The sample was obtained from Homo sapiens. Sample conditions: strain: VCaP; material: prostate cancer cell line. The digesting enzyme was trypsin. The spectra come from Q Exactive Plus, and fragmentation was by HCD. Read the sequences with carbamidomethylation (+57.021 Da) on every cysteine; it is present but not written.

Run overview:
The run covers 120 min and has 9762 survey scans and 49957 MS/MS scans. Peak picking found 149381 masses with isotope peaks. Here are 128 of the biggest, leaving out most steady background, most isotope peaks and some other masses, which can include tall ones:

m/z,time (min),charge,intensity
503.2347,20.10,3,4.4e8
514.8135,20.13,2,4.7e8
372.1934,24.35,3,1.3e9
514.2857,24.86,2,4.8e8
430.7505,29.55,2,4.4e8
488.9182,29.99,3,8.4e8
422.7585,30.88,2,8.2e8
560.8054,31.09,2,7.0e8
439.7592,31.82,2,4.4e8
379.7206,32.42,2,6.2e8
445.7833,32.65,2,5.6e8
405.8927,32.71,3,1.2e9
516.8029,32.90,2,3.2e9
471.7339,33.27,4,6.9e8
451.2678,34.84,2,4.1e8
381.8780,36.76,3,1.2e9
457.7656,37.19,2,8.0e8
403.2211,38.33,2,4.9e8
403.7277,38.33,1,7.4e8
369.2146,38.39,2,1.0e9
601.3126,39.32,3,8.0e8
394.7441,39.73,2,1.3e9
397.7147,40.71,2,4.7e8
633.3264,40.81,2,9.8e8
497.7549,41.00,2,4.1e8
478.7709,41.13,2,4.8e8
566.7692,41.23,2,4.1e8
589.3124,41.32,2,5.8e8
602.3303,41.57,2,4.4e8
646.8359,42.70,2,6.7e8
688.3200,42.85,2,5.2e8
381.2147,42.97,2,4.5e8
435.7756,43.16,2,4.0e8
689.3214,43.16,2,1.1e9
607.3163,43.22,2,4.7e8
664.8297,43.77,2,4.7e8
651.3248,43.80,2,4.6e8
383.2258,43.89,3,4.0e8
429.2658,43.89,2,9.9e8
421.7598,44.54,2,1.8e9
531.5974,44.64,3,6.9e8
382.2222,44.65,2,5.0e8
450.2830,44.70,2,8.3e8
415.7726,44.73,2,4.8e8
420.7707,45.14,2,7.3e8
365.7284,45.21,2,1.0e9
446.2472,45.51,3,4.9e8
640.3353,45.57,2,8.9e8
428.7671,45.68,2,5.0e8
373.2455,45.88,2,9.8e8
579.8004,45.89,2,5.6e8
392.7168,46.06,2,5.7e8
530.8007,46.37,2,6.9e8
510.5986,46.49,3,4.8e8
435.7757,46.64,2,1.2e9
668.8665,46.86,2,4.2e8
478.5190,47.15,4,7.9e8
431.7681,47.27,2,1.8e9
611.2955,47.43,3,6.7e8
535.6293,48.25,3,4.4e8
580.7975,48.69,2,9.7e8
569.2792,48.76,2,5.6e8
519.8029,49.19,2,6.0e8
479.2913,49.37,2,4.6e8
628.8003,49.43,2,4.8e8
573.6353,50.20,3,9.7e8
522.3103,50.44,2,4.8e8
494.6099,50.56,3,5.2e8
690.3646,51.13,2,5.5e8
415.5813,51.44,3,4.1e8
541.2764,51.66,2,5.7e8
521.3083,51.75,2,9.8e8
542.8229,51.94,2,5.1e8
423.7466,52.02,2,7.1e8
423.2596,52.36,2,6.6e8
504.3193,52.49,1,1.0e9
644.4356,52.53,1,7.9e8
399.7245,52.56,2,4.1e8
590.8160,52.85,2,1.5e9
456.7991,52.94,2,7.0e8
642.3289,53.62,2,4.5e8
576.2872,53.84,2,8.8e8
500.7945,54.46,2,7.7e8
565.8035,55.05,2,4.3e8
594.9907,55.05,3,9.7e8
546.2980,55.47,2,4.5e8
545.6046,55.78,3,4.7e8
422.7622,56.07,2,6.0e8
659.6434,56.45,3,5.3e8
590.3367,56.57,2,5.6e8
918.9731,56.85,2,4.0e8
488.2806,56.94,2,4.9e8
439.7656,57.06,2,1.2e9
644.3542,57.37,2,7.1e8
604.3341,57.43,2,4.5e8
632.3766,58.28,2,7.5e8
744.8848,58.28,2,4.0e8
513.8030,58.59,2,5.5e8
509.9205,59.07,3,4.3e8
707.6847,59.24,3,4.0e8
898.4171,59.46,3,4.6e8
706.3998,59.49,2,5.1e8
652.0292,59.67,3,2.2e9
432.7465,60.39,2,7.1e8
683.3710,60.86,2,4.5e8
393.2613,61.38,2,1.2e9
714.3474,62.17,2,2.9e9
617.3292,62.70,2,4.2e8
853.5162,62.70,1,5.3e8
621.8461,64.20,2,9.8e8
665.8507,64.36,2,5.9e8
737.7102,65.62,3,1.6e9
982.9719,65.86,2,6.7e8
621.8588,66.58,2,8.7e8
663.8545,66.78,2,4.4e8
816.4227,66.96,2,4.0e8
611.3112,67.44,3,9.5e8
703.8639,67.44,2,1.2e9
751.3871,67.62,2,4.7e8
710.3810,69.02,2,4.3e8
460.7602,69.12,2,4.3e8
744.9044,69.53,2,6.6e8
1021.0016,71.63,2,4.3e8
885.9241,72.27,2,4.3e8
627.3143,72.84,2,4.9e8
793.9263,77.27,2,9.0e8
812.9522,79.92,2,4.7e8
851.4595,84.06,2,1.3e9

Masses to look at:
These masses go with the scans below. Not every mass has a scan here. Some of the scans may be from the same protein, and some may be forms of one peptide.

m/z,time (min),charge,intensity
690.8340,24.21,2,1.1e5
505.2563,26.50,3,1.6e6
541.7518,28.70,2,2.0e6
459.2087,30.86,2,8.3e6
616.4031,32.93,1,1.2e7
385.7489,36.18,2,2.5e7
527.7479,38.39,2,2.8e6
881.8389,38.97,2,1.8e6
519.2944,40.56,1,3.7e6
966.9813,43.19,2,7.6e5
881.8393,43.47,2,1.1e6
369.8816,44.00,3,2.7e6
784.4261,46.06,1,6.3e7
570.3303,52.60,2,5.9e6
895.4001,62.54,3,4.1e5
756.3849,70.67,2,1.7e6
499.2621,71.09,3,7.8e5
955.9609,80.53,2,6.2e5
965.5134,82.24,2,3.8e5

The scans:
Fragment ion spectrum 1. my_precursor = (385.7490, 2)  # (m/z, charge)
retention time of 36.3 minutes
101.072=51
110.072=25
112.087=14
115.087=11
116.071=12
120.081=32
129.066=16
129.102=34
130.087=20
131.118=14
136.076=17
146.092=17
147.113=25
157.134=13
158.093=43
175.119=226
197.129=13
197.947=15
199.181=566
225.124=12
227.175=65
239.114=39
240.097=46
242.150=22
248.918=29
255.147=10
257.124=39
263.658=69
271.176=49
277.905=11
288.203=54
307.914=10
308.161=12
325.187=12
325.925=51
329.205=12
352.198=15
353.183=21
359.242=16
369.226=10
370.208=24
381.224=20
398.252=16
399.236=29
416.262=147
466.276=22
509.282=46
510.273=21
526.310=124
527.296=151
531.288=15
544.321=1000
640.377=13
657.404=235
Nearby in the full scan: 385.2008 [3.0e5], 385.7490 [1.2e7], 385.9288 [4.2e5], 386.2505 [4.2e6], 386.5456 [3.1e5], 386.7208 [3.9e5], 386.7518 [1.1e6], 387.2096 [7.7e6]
Annotation:
101.072,Imm-Q
112.087,Imm-R-NH3
158.093,y1-NH3
175.119,y1
199.181,a2
227.175,b2
242.150,internal LQ
329.205,y6++
370.208,internal QVAA
398.252,y4-H2O
399.236,y4-NH3
416.262,y4
527.296,y5-NH3
544.321,y5
640.377,y6-NH3
657.404,y6
Peptide: LLQVAAR [45%]; alternatively LIANAIR [15%]; alternatively none of these [40%]
Another sequence also explains some of the peaks.

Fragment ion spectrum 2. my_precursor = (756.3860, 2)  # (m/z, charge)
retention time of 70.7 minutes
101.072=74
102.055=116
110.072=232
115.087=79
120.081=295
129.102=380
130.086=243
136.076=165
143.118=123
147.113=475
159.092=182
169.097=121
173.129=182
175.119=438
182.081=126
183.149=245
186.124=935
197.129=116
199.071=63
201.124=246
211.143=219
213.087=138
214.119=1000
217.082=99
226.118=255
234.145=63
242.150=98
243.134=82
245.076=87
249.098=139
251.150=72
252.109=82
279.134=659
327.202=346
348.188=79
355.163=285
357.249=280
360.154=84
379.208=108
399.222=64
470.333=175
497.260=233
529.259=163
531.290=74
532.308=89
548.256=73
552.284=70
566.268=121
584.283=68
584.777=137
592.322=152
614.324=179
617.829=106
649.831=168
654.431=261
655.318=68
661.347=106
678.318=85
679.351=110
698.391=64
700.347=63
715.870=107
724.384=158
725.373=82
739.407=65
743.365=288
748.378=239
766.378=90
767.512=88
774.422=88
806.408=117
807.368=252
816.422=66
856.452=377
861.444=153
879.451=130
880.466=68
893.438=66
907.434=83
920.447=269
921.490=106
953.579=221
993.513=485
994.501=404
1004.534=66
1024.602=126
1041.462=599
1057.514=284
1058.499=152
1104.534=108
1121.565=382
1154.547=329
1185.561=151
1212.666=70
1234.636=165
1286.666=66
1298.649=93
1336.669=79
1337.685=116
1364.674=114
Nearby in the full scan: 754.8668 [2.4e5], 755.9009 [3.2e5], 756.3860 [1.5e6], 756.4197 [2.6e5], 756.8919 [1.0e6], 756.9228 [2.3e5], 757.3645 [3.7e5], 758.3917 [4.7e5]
Annotation:
101.072,Imm-Q
102.055,Imm-E
110.072,Imm-H
175.119,y1
186.124,a2
214.119,b2
327.202,b3
379.208,internal IQH
497.260,y8-CH4SO++
529.259,y8++
531.290,y4
584.283,y9-H2O++
584.777,y9-NH3++
592.322,b5
614.324,y5-CH4SO
617.829,y10-CH4SO++
649.831,y10++
678.318,y5
724.384,precursor-CH4SO++
743.365,y6-CH4SO
807.368,y6
856.452,y7-CH4SO
920.447,y7
993.513,y8-CH4SO
1057.514,y8
1121.565,y9-CH4SO
1185.561,y9
1298.649,y10
Peptide: NVIQHLEM[Oxidation]ELNR [99%]

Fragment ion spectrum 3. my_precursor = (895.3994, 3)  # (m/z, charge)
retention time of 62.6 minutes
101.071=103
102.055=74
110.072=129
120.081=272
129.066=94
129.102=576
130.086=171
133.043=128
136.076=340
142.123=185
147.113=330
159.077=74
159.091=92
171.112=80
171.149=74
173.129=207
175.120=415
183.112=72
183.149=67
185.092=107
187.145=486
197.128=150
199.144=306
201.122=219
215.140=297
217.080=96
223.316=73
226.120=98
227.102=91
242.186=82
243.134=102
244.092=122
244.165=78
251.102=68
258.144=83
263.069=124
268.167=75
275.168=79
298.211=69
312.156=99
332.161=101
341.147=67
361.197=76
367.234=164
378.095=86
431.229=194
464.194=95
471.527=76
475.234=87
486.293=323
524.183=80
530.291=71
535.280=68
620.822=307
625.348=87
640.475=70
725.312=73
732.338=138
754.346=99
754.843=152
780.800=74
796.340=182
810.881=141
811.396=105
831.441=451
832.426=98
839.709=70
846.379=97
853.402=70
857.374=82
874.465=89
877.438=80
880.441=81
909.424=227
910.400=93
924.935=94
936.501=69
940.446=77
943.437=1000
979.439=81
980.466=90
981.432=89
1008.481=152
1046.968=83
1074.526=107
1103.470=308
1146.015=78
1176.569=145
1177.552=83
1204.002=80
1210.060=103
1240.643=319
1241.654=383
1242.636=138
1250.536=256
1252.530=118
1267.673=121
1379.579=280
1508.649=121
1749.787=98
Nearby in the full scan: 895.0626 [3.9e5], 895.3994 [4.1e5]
Annotation:
101.071,Imm-Q
102.055,Imm-E
120.081,Imm-F
133.043,Imm-C(cam)
159.091,Imm-W
175.120,y1
187.145,a2
197.128,b2-H2O
215.140,b2
312.156,b3-H2O
341.147,internal PNE
361.197,y2
378.095,internal DDM[Oxidation]
475.234,y3
732.338,y5
754.346,y11++
754.843,y11++ iso1
810.881,y12++
846.379,y6
910.400,b15-H2O++
924.935,y14++
943.437,y7
980.466,y15-NH3++
1103.470,y8
1250.536,y9
1379.579,y10
1749.787,y13
Peptide: ITDDM[Oxidation]DQVELKEFCPNEQNWR isolated at M+1 [90%]; alternatively ITDDM[Oxidation]DQ[Deamidated]VELKEFCPNEQNWR [10%]
A deamidated peptide is hard to tell from a heavier isotope of the unmodified one.

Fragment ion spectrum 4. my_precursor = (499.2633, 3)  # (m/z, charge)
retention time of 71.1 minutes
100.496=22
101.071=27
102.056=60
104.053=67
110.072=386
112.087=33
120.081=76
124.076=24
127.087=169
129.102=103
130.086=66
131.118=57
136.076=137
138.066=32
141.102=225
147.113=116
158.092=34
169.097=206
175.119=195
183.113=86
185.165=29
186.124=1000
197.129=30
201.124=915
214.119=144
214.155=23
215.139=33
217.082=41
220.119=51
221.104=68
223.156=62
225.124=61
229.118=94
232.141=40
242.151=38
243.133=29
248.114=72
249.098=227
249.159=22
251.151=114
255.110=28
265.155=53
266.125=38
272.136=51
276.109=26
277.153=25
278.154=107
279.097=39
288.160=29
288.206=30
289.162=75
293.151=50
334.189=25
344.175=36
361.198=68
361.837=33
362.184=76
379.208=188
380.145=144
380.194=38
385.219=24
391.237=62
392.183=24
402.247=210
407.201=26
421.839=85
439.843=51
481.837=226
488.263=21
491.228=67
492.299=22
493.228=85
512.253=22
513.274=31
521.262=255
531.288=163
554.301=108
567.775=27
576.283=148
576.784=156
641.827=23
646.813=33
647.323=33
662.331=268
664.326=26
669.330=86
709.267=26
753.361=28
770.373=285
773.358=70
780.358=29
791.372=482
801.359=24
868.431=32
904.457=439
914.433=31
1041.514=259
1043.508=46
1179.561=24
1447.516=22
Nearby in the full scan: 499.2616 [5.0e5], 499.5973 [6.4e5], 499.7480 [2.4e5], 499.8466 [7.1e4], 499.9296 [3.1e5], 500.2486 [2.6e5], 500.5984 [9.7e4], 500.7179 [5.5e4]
Compared with scan 2, the neutral mass is about 15.99 Da lighter. Recurring here: that scan's b2, y1 and y4. Moved by the same mass, divided by the ion's charge: scan 2's y5 to 662.331, y6 to 791.372, y7 to 904.457, y8 to 1041.514, y8++ to 521.262.
Annotation:
101.071,Imm-Q
102.056,Imm-E
104.053,Imm-M
110.072,Imm-H
112.087,Imm-R-NH3
158.092,y1-NH3
175.119,y1
186.124,a2
214.119,b2
214.155,internal IQ-CO
215.139,internal LE-CO
223.156,internal HL-CO
225.124,internal LE-H2O
242.151,internal IQ
243.133,internal LE
251.151,internal HL
266.125,internal QH
272.136,y2-NH3
289.162,y2
362.184,internal HLE-H2O
379.208,internal IQH
380.194,internal HLE
385.219,y3-NH3
402.247,y3
512.253,y8-H2O++
513.274,y4-H2O
521.262,y8++
531.288,y4
576.283,y9-H2O++
576.784,y9-NH3++
641.827,y10++
662.331,y5
773.358,y6-H2O
791.372,y6
904.457,y7
1041.514,y8
Peptide: NVIQHLEMELNR [99%]

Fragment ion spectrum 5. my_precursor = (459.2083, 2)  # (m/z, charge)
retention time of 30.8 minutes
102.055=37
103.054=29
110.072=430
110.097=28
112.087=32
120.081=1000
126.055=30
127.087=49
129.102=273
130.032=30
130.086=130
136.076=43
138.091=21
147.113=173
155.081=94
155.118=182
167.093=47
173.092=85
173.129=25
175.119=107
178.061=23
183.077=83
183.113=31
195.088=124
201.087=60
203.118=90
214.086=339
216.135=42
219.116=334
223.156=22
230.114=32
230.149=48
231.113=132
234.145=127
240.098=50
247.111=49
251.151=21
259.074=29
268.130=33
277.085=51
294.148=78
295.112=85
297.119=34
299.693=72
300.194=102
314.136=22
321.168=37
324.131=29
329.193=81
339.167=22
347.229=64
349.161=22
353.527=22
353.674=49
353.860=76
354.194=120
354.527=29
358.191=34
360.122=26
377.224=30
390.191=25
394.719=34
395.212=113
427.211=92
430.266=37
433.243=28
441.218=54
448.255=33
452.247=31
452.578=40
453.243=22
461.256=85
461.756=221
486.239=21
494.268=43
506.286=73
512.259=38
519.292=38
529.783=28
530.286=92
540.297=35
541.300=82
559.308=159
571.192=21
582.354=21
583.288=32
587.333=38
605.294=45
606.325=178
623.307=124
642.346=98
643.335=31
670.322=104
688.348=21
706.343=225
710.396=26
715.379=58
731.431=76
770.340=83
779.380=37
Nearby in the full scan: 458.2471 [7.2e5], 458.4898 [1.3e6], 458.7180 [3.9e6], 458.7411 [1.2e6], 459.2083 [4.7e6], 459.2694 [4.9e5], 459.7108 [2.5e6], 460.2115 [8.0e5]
Annotation:
102.055,Imm-E
120.081,Imm-F
129.102,y1-H2O
130.086,y1-NH3
147.113,y1
216.135,y2-H2O
231.113,b2-CH4SO
234.145,y2
295.112,b2
347.229,y3
427.211,precursor-CH4SO++
430.266,y4-CH4SO
494.268,y4
559.308,y5-CH4SO
571.192,b4
605.294,y5-H2O
623.307,y5
706.343,y6-CH4SO
770.340,y6
Peptide: FM[Oxidation]EM[Oxidation]LSK [99%]

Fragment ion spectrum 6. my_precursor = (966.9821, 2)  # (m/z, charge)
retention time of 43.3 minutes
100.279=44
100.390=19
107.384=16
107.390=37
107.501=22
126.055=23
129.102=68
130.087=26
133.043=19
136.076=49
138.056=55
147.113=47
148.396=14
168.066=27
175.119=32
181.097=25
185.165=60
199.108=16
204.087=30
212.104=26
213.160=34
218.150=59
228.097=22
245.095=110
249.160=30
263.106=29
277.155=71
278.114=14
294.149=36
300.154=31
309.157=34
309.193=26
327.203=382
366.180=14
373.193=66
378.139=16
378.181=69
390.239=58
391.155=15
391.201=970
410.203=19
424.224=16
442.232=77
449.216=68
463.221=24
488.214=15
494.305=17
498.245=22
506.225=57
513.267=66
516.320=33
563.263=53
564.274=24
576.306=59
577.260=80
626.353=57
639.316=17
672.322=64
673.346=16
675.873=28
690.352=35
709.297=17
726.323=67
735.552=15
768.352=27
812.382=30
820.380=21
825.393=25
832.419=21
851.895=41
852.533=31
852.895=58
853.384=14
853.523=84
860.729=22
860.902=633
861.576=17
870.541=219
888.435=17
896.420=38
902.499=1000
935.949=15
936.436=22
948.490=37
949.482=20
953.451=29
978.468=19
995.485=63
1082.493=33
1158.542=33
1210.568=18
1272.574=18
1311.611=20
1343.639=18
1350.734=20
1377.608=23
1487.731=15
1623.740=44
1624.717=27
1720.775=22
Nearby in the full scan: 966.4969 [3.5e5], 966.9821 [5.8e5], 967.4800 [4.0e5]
Annotation:
129.102,y1-H2O
130.087,y1-NH3
133.043,Imm-C(cam)
136.076,Imm-Y
147.113,y1
185.165,a2
213.160,b2
218.150,y2
309.157,internal PPN
378.181,y3
391.201,internal QVY
410.203,internal PPNT
449.216,y4
563.263,y5
709.297,y6-NH3
726.323,y6
812.382,y14++
825.393,y7
851.895,y15-H2O++
860.902,y15++
936.436,y8-NH3
953.451,y8
1082.493,y9
1210.568,y10
1311.611,y11
1623.740,y14
1720.775,y15
Peptide: VLPPNTTQEQVYNACAK [99%]

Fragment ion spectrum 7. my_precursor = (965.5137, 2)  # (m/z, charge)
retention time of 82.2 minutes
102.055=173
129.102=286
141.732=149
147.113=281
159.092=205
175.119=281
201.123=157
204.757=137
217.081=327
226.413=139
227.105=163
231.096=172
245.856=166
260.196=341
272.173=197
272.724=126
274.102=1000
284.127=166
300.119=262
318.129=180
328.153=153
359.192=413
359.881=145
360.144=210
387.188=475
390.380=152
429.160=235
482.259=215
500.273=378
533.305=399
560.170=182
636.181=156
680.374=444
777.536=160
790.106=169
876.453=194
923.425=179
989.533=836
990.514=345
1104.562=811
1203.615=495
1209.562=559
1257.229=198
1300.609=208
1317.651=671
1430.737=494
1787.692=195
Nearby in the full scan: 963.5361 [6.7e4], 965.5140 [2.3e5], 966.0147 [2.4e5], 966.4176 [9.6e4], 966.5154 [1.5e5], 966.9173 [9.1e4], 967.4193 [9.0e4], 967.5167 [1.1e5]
Annotation:
102.055,Imm-E
175.119,y1
231.096,internal TE
274.102,b3
359.192,a4
387.188,b4
482.259,b5-H2O
500.273,b5
989.533,y9
1104.562,y10
1203.615,y11
1317.651,y12
1430.737,y13
Peptide: TGDILLNVDGVELTEVSR [90%]

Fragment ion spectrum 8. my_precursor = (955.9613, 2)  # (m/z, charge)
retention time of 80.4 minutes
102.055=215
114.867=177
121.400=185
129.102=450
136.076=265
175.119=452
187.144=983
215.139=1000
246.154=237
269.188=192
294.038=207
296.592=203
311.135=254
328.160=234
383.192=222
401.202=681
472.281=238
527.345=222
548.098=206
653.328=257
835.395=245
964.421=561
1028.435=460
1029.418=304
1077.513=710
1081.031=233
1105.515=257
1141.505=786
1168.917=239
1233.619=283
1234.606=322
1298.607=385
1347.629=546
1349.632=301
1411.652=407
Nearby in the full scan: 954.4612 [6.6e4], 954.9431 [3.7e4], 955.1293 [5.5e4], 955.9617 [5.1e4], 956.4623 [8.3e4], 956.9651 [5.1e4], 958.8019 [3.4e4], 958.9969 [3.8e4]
Annotation:
102.055,Imm-E
175.119,y1
187.144,a2
215.139,b2
246.154,y2
383.192,b4-H2O
401.202,b4
653.328,b7-H2O
835.395,y7-CH4SO
1028.435,y8
1233.619,y11-CH4SO
1411.652,y12
Peptide: TLADVNGVIEEEFTM[Oxidation]AR [90%]

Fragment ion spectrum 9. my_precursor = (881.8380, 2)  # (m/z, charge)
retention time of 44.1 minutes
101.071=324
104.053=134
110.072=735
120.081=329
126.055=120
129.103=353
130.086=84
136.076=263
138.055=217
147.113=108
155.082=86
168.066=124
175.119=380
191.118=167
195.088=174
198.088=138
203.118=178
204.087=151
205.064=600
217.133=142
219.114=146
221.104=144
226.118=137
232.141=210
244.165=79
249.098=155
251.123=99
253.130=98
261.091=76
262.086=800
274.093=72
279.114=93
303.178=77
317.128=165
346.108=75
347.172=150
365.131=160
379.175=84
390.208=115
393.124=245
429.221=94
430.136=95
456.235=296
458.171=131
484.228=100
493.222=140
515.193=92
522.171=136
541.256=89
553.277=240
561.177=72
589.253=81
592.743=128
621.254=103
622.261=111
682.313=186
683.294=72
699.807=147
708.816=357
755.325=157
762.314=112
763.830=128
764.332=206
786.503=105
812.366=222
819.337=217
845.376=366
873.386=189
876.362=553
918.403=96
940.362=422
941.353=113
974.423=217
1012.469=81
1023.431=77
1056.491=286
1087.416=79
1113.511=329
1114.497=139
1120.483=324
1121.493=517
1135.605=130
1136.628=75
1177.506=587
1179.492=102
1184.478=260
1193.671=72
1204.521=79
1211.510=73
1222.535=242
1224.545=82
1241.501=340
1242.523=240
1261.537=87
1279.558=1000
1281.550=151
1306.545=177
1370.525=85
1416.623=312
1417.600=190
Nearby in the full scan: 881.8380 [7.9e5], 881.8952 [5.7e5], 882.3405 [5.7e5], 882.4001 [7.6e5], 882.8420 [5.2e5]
Annotation:
104.053,Imm-M
120.081,Imm-F
175.119,y1
198.088,b3-CH4SO
205.064,b2
232.141,y2
262.086,b3
365.131,a4
393.124,b4
458.171,b5-CH4SO
515.193,b6-CH4SO
522.171,b5
561.177,b6-H2O
592.743,y11++
621.254,y12++
940.362,y9
1087.416,y10
1184.478,y11
1241.501,y12
1370.525,y13
Peptide: M[Oxidation]GGMEGPFGGGM[Dioxidation]ENMGR [60%]; alternatively M[Oxidation]GGMEGPFGGGMENM[Dioxidation]GR [25%]; alternatively none of these [15%]
The site of the modification is ambiguous.

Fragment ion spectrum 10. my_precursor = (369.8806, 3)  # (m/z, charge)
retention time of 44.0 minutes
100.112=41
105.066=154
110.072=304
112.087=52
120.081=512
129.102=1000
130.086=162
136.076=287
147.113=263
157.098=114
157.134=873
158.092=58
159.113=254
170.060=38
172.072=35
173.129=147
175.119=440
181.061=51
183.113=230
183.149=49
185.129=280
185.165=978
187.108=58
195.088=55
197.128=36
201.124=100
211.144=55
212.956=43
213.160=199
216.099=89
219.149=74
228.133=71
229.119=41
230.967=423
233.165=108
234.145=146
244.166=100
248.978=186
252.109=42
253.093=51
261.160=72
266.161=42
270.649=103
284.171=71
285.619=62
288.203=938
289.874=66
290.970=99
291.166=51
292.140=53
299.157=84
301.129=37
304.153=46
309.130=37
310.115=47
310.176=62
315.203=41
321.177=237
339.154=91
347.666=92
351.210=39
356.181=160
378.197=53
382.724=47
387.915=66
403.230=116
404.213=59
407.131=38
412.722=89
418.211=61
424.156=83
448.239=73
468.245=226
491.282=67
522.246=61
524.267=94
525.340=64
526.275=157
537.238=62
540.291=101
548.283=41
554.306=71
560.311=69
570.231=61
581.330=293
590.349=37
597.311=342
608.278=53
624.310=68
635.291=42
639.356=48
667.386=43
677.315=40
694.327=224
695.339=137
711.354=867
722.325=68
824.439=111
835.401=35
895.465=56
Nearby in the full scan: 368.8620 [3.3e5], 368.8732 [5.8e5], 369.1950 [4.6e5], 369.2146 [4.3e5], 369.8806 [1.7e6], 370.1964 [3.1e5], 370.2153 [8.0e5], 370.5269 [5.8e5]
Annotation:
110.072,Imm-H
112.087,Imm-R-NH3
158.092,y1-NH3
175.119,y1
185.165,a2
213.160,b2
270.649,y4++
288.203,y2
299.157,y5++
309.130,internal NGH
310.115,internal GHD
347.666,y6-NH3++
356.181,y6++
403.230,y3
404.213,y7-NH3++
412.722,y7++
424.156,internal NGHD
448.239,y8++
540.291,y4
597.311,y5
694.327,y6-NH3
711.354,y6
824.439,y7
Peptide: VLAINGHDLR [99%]

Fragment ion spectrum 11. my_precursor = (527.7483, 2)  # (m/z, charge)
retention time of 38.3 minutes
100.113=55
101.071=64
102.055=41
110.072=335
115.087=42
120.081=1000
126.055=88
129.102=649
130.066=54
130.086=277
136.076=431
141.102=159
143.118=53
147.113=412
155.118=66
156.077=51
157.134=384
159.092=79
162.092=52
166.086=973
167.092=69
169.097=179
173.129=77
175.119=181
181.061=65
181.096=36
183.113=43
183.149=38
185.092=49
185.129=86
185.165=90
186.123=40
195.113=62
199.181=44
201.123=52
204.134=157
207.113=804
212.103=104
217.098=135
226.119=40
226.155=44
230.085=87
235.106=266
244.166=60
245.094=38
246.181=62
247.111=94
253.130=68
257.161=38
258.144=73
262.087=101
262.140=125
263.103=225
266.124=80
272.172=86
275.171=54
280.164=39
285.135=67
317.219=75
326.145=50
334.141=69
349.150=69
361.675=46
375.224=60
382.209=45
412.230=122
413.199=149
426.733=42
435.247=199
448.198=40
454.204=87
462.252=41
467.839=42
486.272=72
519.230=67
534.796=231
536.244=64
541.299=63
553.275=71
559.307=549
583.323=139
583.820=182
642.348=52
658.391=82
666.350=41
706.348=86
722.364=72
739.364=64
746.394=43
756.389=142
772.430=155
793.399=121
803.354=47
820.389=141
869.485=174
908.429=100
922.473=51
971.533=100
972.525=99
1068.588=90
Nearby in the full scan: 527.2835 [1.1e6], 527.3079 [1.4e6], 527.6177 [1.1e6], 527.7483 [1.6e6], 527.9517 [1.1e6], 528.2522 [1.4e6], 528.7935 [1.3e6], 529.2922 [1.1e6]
Annotation:
120.081,Imm-F
129.102,y1-H2O
130.086,y1-NH3
147.113,y1
207.113,a2
217.098,b2-H2O
235.106,b2
262.140,y2
349.150,b3
375.224,y3
462.252,y4
519.230,precursor-NH3++
541.299,y5-H2O
559.307,y5
642.348,y6-CH4SO
706.348,y6
756.389,y7-CH4SO
803.354,y7-NH3
820.389,y7
Peptide: SFNM[Oxidation]PSLDK [99%]

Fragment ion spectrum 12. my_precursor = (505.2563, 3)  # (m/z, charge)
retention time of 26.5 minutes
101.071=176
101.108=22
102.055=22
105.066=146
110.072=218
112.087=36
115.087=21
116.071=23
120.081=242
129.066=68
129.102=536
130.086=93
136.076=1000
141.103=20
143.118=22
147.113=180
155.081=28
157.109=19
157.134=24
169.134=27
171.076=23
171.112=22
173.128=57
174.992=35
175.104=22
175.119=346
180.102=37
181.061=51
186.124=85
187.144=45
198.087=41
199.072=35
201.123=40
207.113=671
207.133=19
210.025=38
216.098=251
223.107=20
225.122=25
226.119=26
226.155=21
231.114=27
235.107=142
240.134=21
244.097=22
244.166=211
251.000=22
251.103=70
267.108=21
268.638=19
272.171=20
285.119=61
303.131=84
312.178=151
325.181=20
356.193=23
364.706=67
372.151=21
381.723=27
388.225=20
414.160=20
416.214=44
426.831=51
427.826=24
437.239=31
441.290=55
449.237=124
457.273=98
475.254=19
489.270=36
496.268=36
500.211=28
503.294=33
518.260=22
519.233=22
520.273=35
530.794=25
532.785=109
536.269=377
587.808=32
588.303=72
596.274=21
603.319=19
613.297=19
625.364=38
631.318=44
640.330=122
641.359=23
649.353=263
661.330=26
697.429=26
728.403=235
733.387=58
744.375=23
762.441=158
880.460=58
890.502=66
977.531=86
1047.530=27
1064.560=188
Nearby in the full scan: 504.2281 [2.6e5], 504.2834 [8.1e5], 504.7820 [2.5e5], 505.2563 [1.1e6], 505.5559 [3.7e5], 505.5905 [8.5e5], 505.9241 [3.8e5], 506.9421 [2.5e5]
Annotation:
101.071,Imm-Q
110.072,Imm-H
112.087,Imm-R-NH3
136.076,Imm-Y
157.109,y1-H2O
173.128,internal IS-CO
175.119,y1
198.087,internal SQ-H2O
201.123,internal IS
207.113,a2
216.098,internal SQ
223.107,internal YS-CO
225.122,y3++
235.107,b2
251.103,internal YS
268.638,y4++
285.119,internal SQS-H2O
303.131,internal SQS
312.178,y2
325.181,y5++
381.723,y6++
416.214,internal SSQL
437.239,y7-NH3++
449.237,y3
489.270,y8++
518.260,y4-H2O
532.785,y9++
536.269,y4
587.808,y10-H2O++
588.303,y10-NH3++
631.318,y11-H2O++
640.330,y11++
649.353,y5
762.441,y6
890.502,y7
977.531,y8
1064.560,y9
Peptide: AYSQSSQLISHHR [99%]

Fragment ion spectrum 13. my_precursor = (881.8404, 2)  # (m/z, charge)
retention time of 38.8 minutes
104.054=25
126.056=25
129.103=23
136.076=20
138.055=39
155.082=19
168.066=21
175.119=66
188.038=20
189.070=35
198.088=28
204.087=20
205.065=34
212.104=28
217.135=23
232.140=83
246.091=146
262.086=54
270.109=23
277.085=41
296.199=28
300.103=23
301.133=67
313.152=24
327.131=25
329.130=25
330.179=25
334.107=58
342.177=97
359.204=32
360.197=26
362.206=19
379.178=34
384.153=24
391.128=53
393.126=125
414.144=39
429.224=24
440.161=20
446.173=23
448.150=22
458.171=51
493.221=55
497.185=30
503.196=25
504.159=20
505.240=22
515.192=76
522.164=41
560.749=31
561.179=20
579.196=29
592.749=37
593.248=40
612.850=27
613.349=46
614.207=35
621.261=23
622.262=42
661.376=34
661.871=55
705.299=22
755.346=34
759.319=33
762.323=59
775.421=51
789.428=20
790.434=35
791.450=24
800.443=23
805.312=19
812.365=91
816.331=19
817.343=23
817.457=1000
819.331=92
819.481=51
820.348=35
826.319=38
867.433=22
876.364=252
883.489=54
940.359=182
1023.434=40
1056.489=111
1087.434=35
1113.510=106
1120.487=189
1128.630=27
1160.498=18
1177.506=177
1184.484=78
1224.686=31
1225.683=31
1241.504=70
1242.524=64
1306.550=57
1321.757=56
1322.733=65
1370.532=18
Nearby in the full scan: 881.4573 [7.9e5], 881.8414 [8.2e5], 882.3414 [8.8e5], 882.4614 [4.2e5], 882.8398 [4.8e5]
Annotation:
104.054,Imm-M
175.119,y1
198.088,b3-CH4SO
205.065,b2
232.140,y2
262.086,b3
329.130,b4-CH4SO
393.126,b4
458.171,b5-CH4SO
504.159,b5-H2O
515.192,b6-CH4SO
522.164,b5
561.179,b6-H2O
579.196,b6
592.749,y11++
593.248,y11++ iso1
621.261,y12++
759.319,b8-CH4SO
805.312,b8-H2O
816.331,b9-CH4SO
826.319,y7
940.359,y9
1087.434,y10
1184.484,y11
1241.504,y12
1370.532,y13
Peptide: M[Oxidation]GGMEGPFGGGM[Dioxidation]ENMGR [50%]; alternatively MGGM[Oxidation]EGPFGGGM[Dioxidation]ENMGR [20%]; alternatively MGGM[Oxidation]EGPFGGGMENM[Dioxidation]GR [15%]
The site of the modification is ambiguous.

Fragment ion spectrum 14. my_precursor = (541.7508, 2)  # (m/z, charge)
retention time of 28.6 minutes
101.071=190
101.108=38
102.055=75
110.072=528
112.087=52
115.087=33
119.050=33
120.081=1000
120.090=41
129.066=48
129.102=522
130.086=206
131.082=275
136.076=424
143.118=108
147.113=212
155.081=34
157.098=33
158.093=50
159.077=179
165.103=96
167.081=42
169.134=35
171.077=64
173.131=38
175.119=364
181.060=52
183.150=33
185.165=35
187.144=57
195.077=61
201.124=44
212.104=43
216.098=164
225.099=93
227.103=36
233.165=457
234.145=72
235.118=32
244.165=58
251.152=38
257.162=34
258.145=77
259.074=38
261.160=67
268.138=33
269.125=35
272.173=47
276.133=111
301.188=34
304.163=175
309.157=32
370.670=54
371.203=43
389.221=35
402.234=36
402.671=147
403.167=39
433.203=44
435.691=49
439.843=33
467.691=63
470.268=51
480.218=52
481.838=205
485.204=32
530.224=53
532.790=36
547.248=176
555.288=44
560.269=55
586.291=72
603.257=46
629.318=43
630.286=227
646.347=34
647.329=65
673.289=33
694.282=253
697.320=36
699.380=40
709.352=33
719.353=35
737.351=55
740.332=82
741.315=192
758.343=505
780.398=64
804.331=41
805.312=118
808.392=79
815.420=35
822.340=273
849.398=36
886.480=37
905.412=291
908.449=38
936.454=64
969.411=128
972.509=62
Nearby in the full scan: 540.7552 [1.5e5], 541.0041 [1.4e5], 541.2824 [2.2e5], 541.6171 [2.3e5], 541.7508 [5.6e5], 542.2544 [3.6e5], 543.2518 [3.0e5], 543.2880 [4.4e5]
Annotation:
101.071,Imm-Q
102.055,Imm-E
112.087,Imm-R-NH3
120.081,Imm-F
158.093,y1-NH3
175.119,y1
233.165,a2
261.160,b2
304.163,y2
371.203,b3-H2O
389.221,b3
402.671,y6-H2O++
403.167,y6-NH3++
433.203,y3
485.204,y7++
530.224,y4-NH3
547.248,y4
630.286,y5-CH4SO
694.282,y5
758.343,y6-CH4SO
804.331,y6-H2O
805.312,y6-NH3
822.340,y6
905.412,y7-CH4SO
969.411,y7
Peptide: IFQM[Oxidation]NEER [99%]
Likely co-fragmented peptide: SAGLPSHSSVISQHSK (3+), giving y1 147.113, b2 159.077, b3 216.098, y2 234.145, y5 586.291, y6 699.380, y9 972.509

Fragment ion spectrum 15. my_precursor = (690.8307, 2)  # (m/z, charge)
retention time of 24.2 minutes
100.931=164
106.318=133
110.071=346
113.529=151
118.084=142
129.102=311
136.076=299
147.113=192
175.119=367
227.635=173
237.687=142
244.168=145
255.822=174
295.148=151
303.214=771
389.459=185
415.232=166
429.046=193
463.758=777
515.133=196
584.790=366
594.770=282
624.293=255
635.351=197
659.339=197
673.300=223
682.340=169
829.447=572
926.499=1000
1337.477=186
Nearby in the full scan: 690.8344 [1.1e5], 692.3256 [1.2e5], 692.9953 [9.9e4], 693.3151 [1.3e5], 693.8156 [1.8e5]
Annotation: -
Peptide: no confident match

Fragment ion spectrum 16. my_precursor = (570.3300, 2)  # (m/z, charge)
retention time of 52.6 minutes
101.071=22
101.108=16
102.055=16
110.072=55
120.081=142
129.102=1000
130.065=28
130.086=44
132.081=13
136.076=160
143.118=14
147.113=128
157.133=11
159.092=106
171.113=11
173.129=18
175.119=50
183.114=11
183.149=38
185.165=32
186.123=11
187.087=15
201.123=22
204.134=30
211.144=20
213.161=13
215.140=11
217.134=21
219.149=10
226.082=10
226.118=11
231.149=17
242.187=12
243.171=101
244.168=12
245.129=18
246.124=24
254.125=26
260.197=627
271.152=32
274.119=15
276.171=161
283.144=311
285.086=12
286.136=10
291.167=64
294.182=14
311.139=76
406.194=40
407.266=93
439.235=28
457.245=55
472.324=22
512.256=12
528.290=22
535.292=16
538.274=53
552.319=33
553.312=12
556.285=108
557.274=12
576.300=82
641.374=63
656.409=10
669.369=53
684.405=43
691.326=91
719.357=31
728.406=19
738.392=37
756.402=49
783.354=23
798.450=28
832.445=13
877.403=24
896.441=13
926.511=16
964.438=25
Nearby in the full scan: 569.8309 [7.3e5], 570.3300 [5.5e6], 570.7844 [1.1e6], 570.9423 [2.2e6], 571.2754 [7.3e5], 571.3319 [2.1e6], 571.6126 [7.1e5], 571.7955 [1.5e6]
Annotation:
101.108,a1
110.072,Imm-H
120.081,Imm-F
129.102,y1-H2O
130.086,y1-NH3
147.113,y1
242.187,b2
243.171,y2-NH3
260.197,y2
407.266,y3
641.374,y5
738.392,y6-H2O
756.402,y6
Peptide: KLAADHPFLK [55%]; alternatively none of these [45%]

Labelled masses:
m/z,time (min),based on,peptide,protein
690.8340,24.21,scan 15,not assigned,-
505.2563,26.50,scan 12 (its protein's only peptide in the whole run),AYSQSSQLISHHR,ZNF566 (rests on one peptide)
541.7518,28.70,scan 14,IFQM[Oxidation]NEER,MIA2
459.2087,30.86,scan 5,FM[Oxidation]EM[Oxidation]LSK,AP1B1
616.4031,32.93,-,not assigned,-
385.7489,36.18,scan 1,LLQVAAR (only a guess),-
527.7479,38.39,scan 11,SFNM[Oxidation]PSLDK,MIA2 (or a close relative)
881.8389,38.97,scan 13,M[Oxidation]GGMEGPFGGGM[Dioxidation]ENMGR (site uncertain),HNRNPM
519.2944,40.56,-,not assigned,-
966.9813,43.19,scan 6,VLPPNTTQEQVYNACAK,KIF5C
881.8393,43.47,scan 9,M[Oxidation]GGMEGPFGGGM[Dioxidation]ENMGR (site uncertain),HNRNPM
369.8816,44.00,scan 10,VLAINGHDLR,LNX1
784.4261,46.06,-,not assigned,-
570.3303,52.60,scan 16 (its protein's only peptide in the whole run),KLAADHPFLK (uncertain),"GSDMA, if the peptide is right (rests on one peptide)"
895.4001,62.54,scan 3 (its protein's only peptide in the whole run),ITDDM[Oxidation]DQVELKEFCPNEQNWR isolated at M+1,DNAJA4 (rests on one peptide)
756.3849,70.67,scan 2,NVIQHLEM[Oxidation]ELNR,KIF5C
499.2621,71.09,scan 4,NVIQHLEMELNR,KIF5C
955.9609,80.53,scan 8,TLADVNGVIEEEFTM[Oxidation]AR,KIF5C
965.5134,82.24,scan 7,TGDILLNVDGVELTEVSR,LNX1

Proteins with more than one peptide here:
- Scans 2, 4, 6 and 8: 3 peptides of Kinesin heavy chain isoform 5C (KIF5C, O60282). These scans cover residues 52-68, 358-369 and 572-588 of its 957 residues.
- Scans 7 and 10: 2 peptides of E3 ubiquitin-protein ligase LNX (LNX1, Q8TBB1). These scans cover residues 429-438 and 554-571 of its 728 residues.
- Scans 11 and 14: 2 peptides of Melanoma inhibitory activity protein 2 (MIA2, Q96PC5). These scans cover residues 804-811 and 1250-1258 of its 1412 residues. 1 of the peptides could also come from a close relative.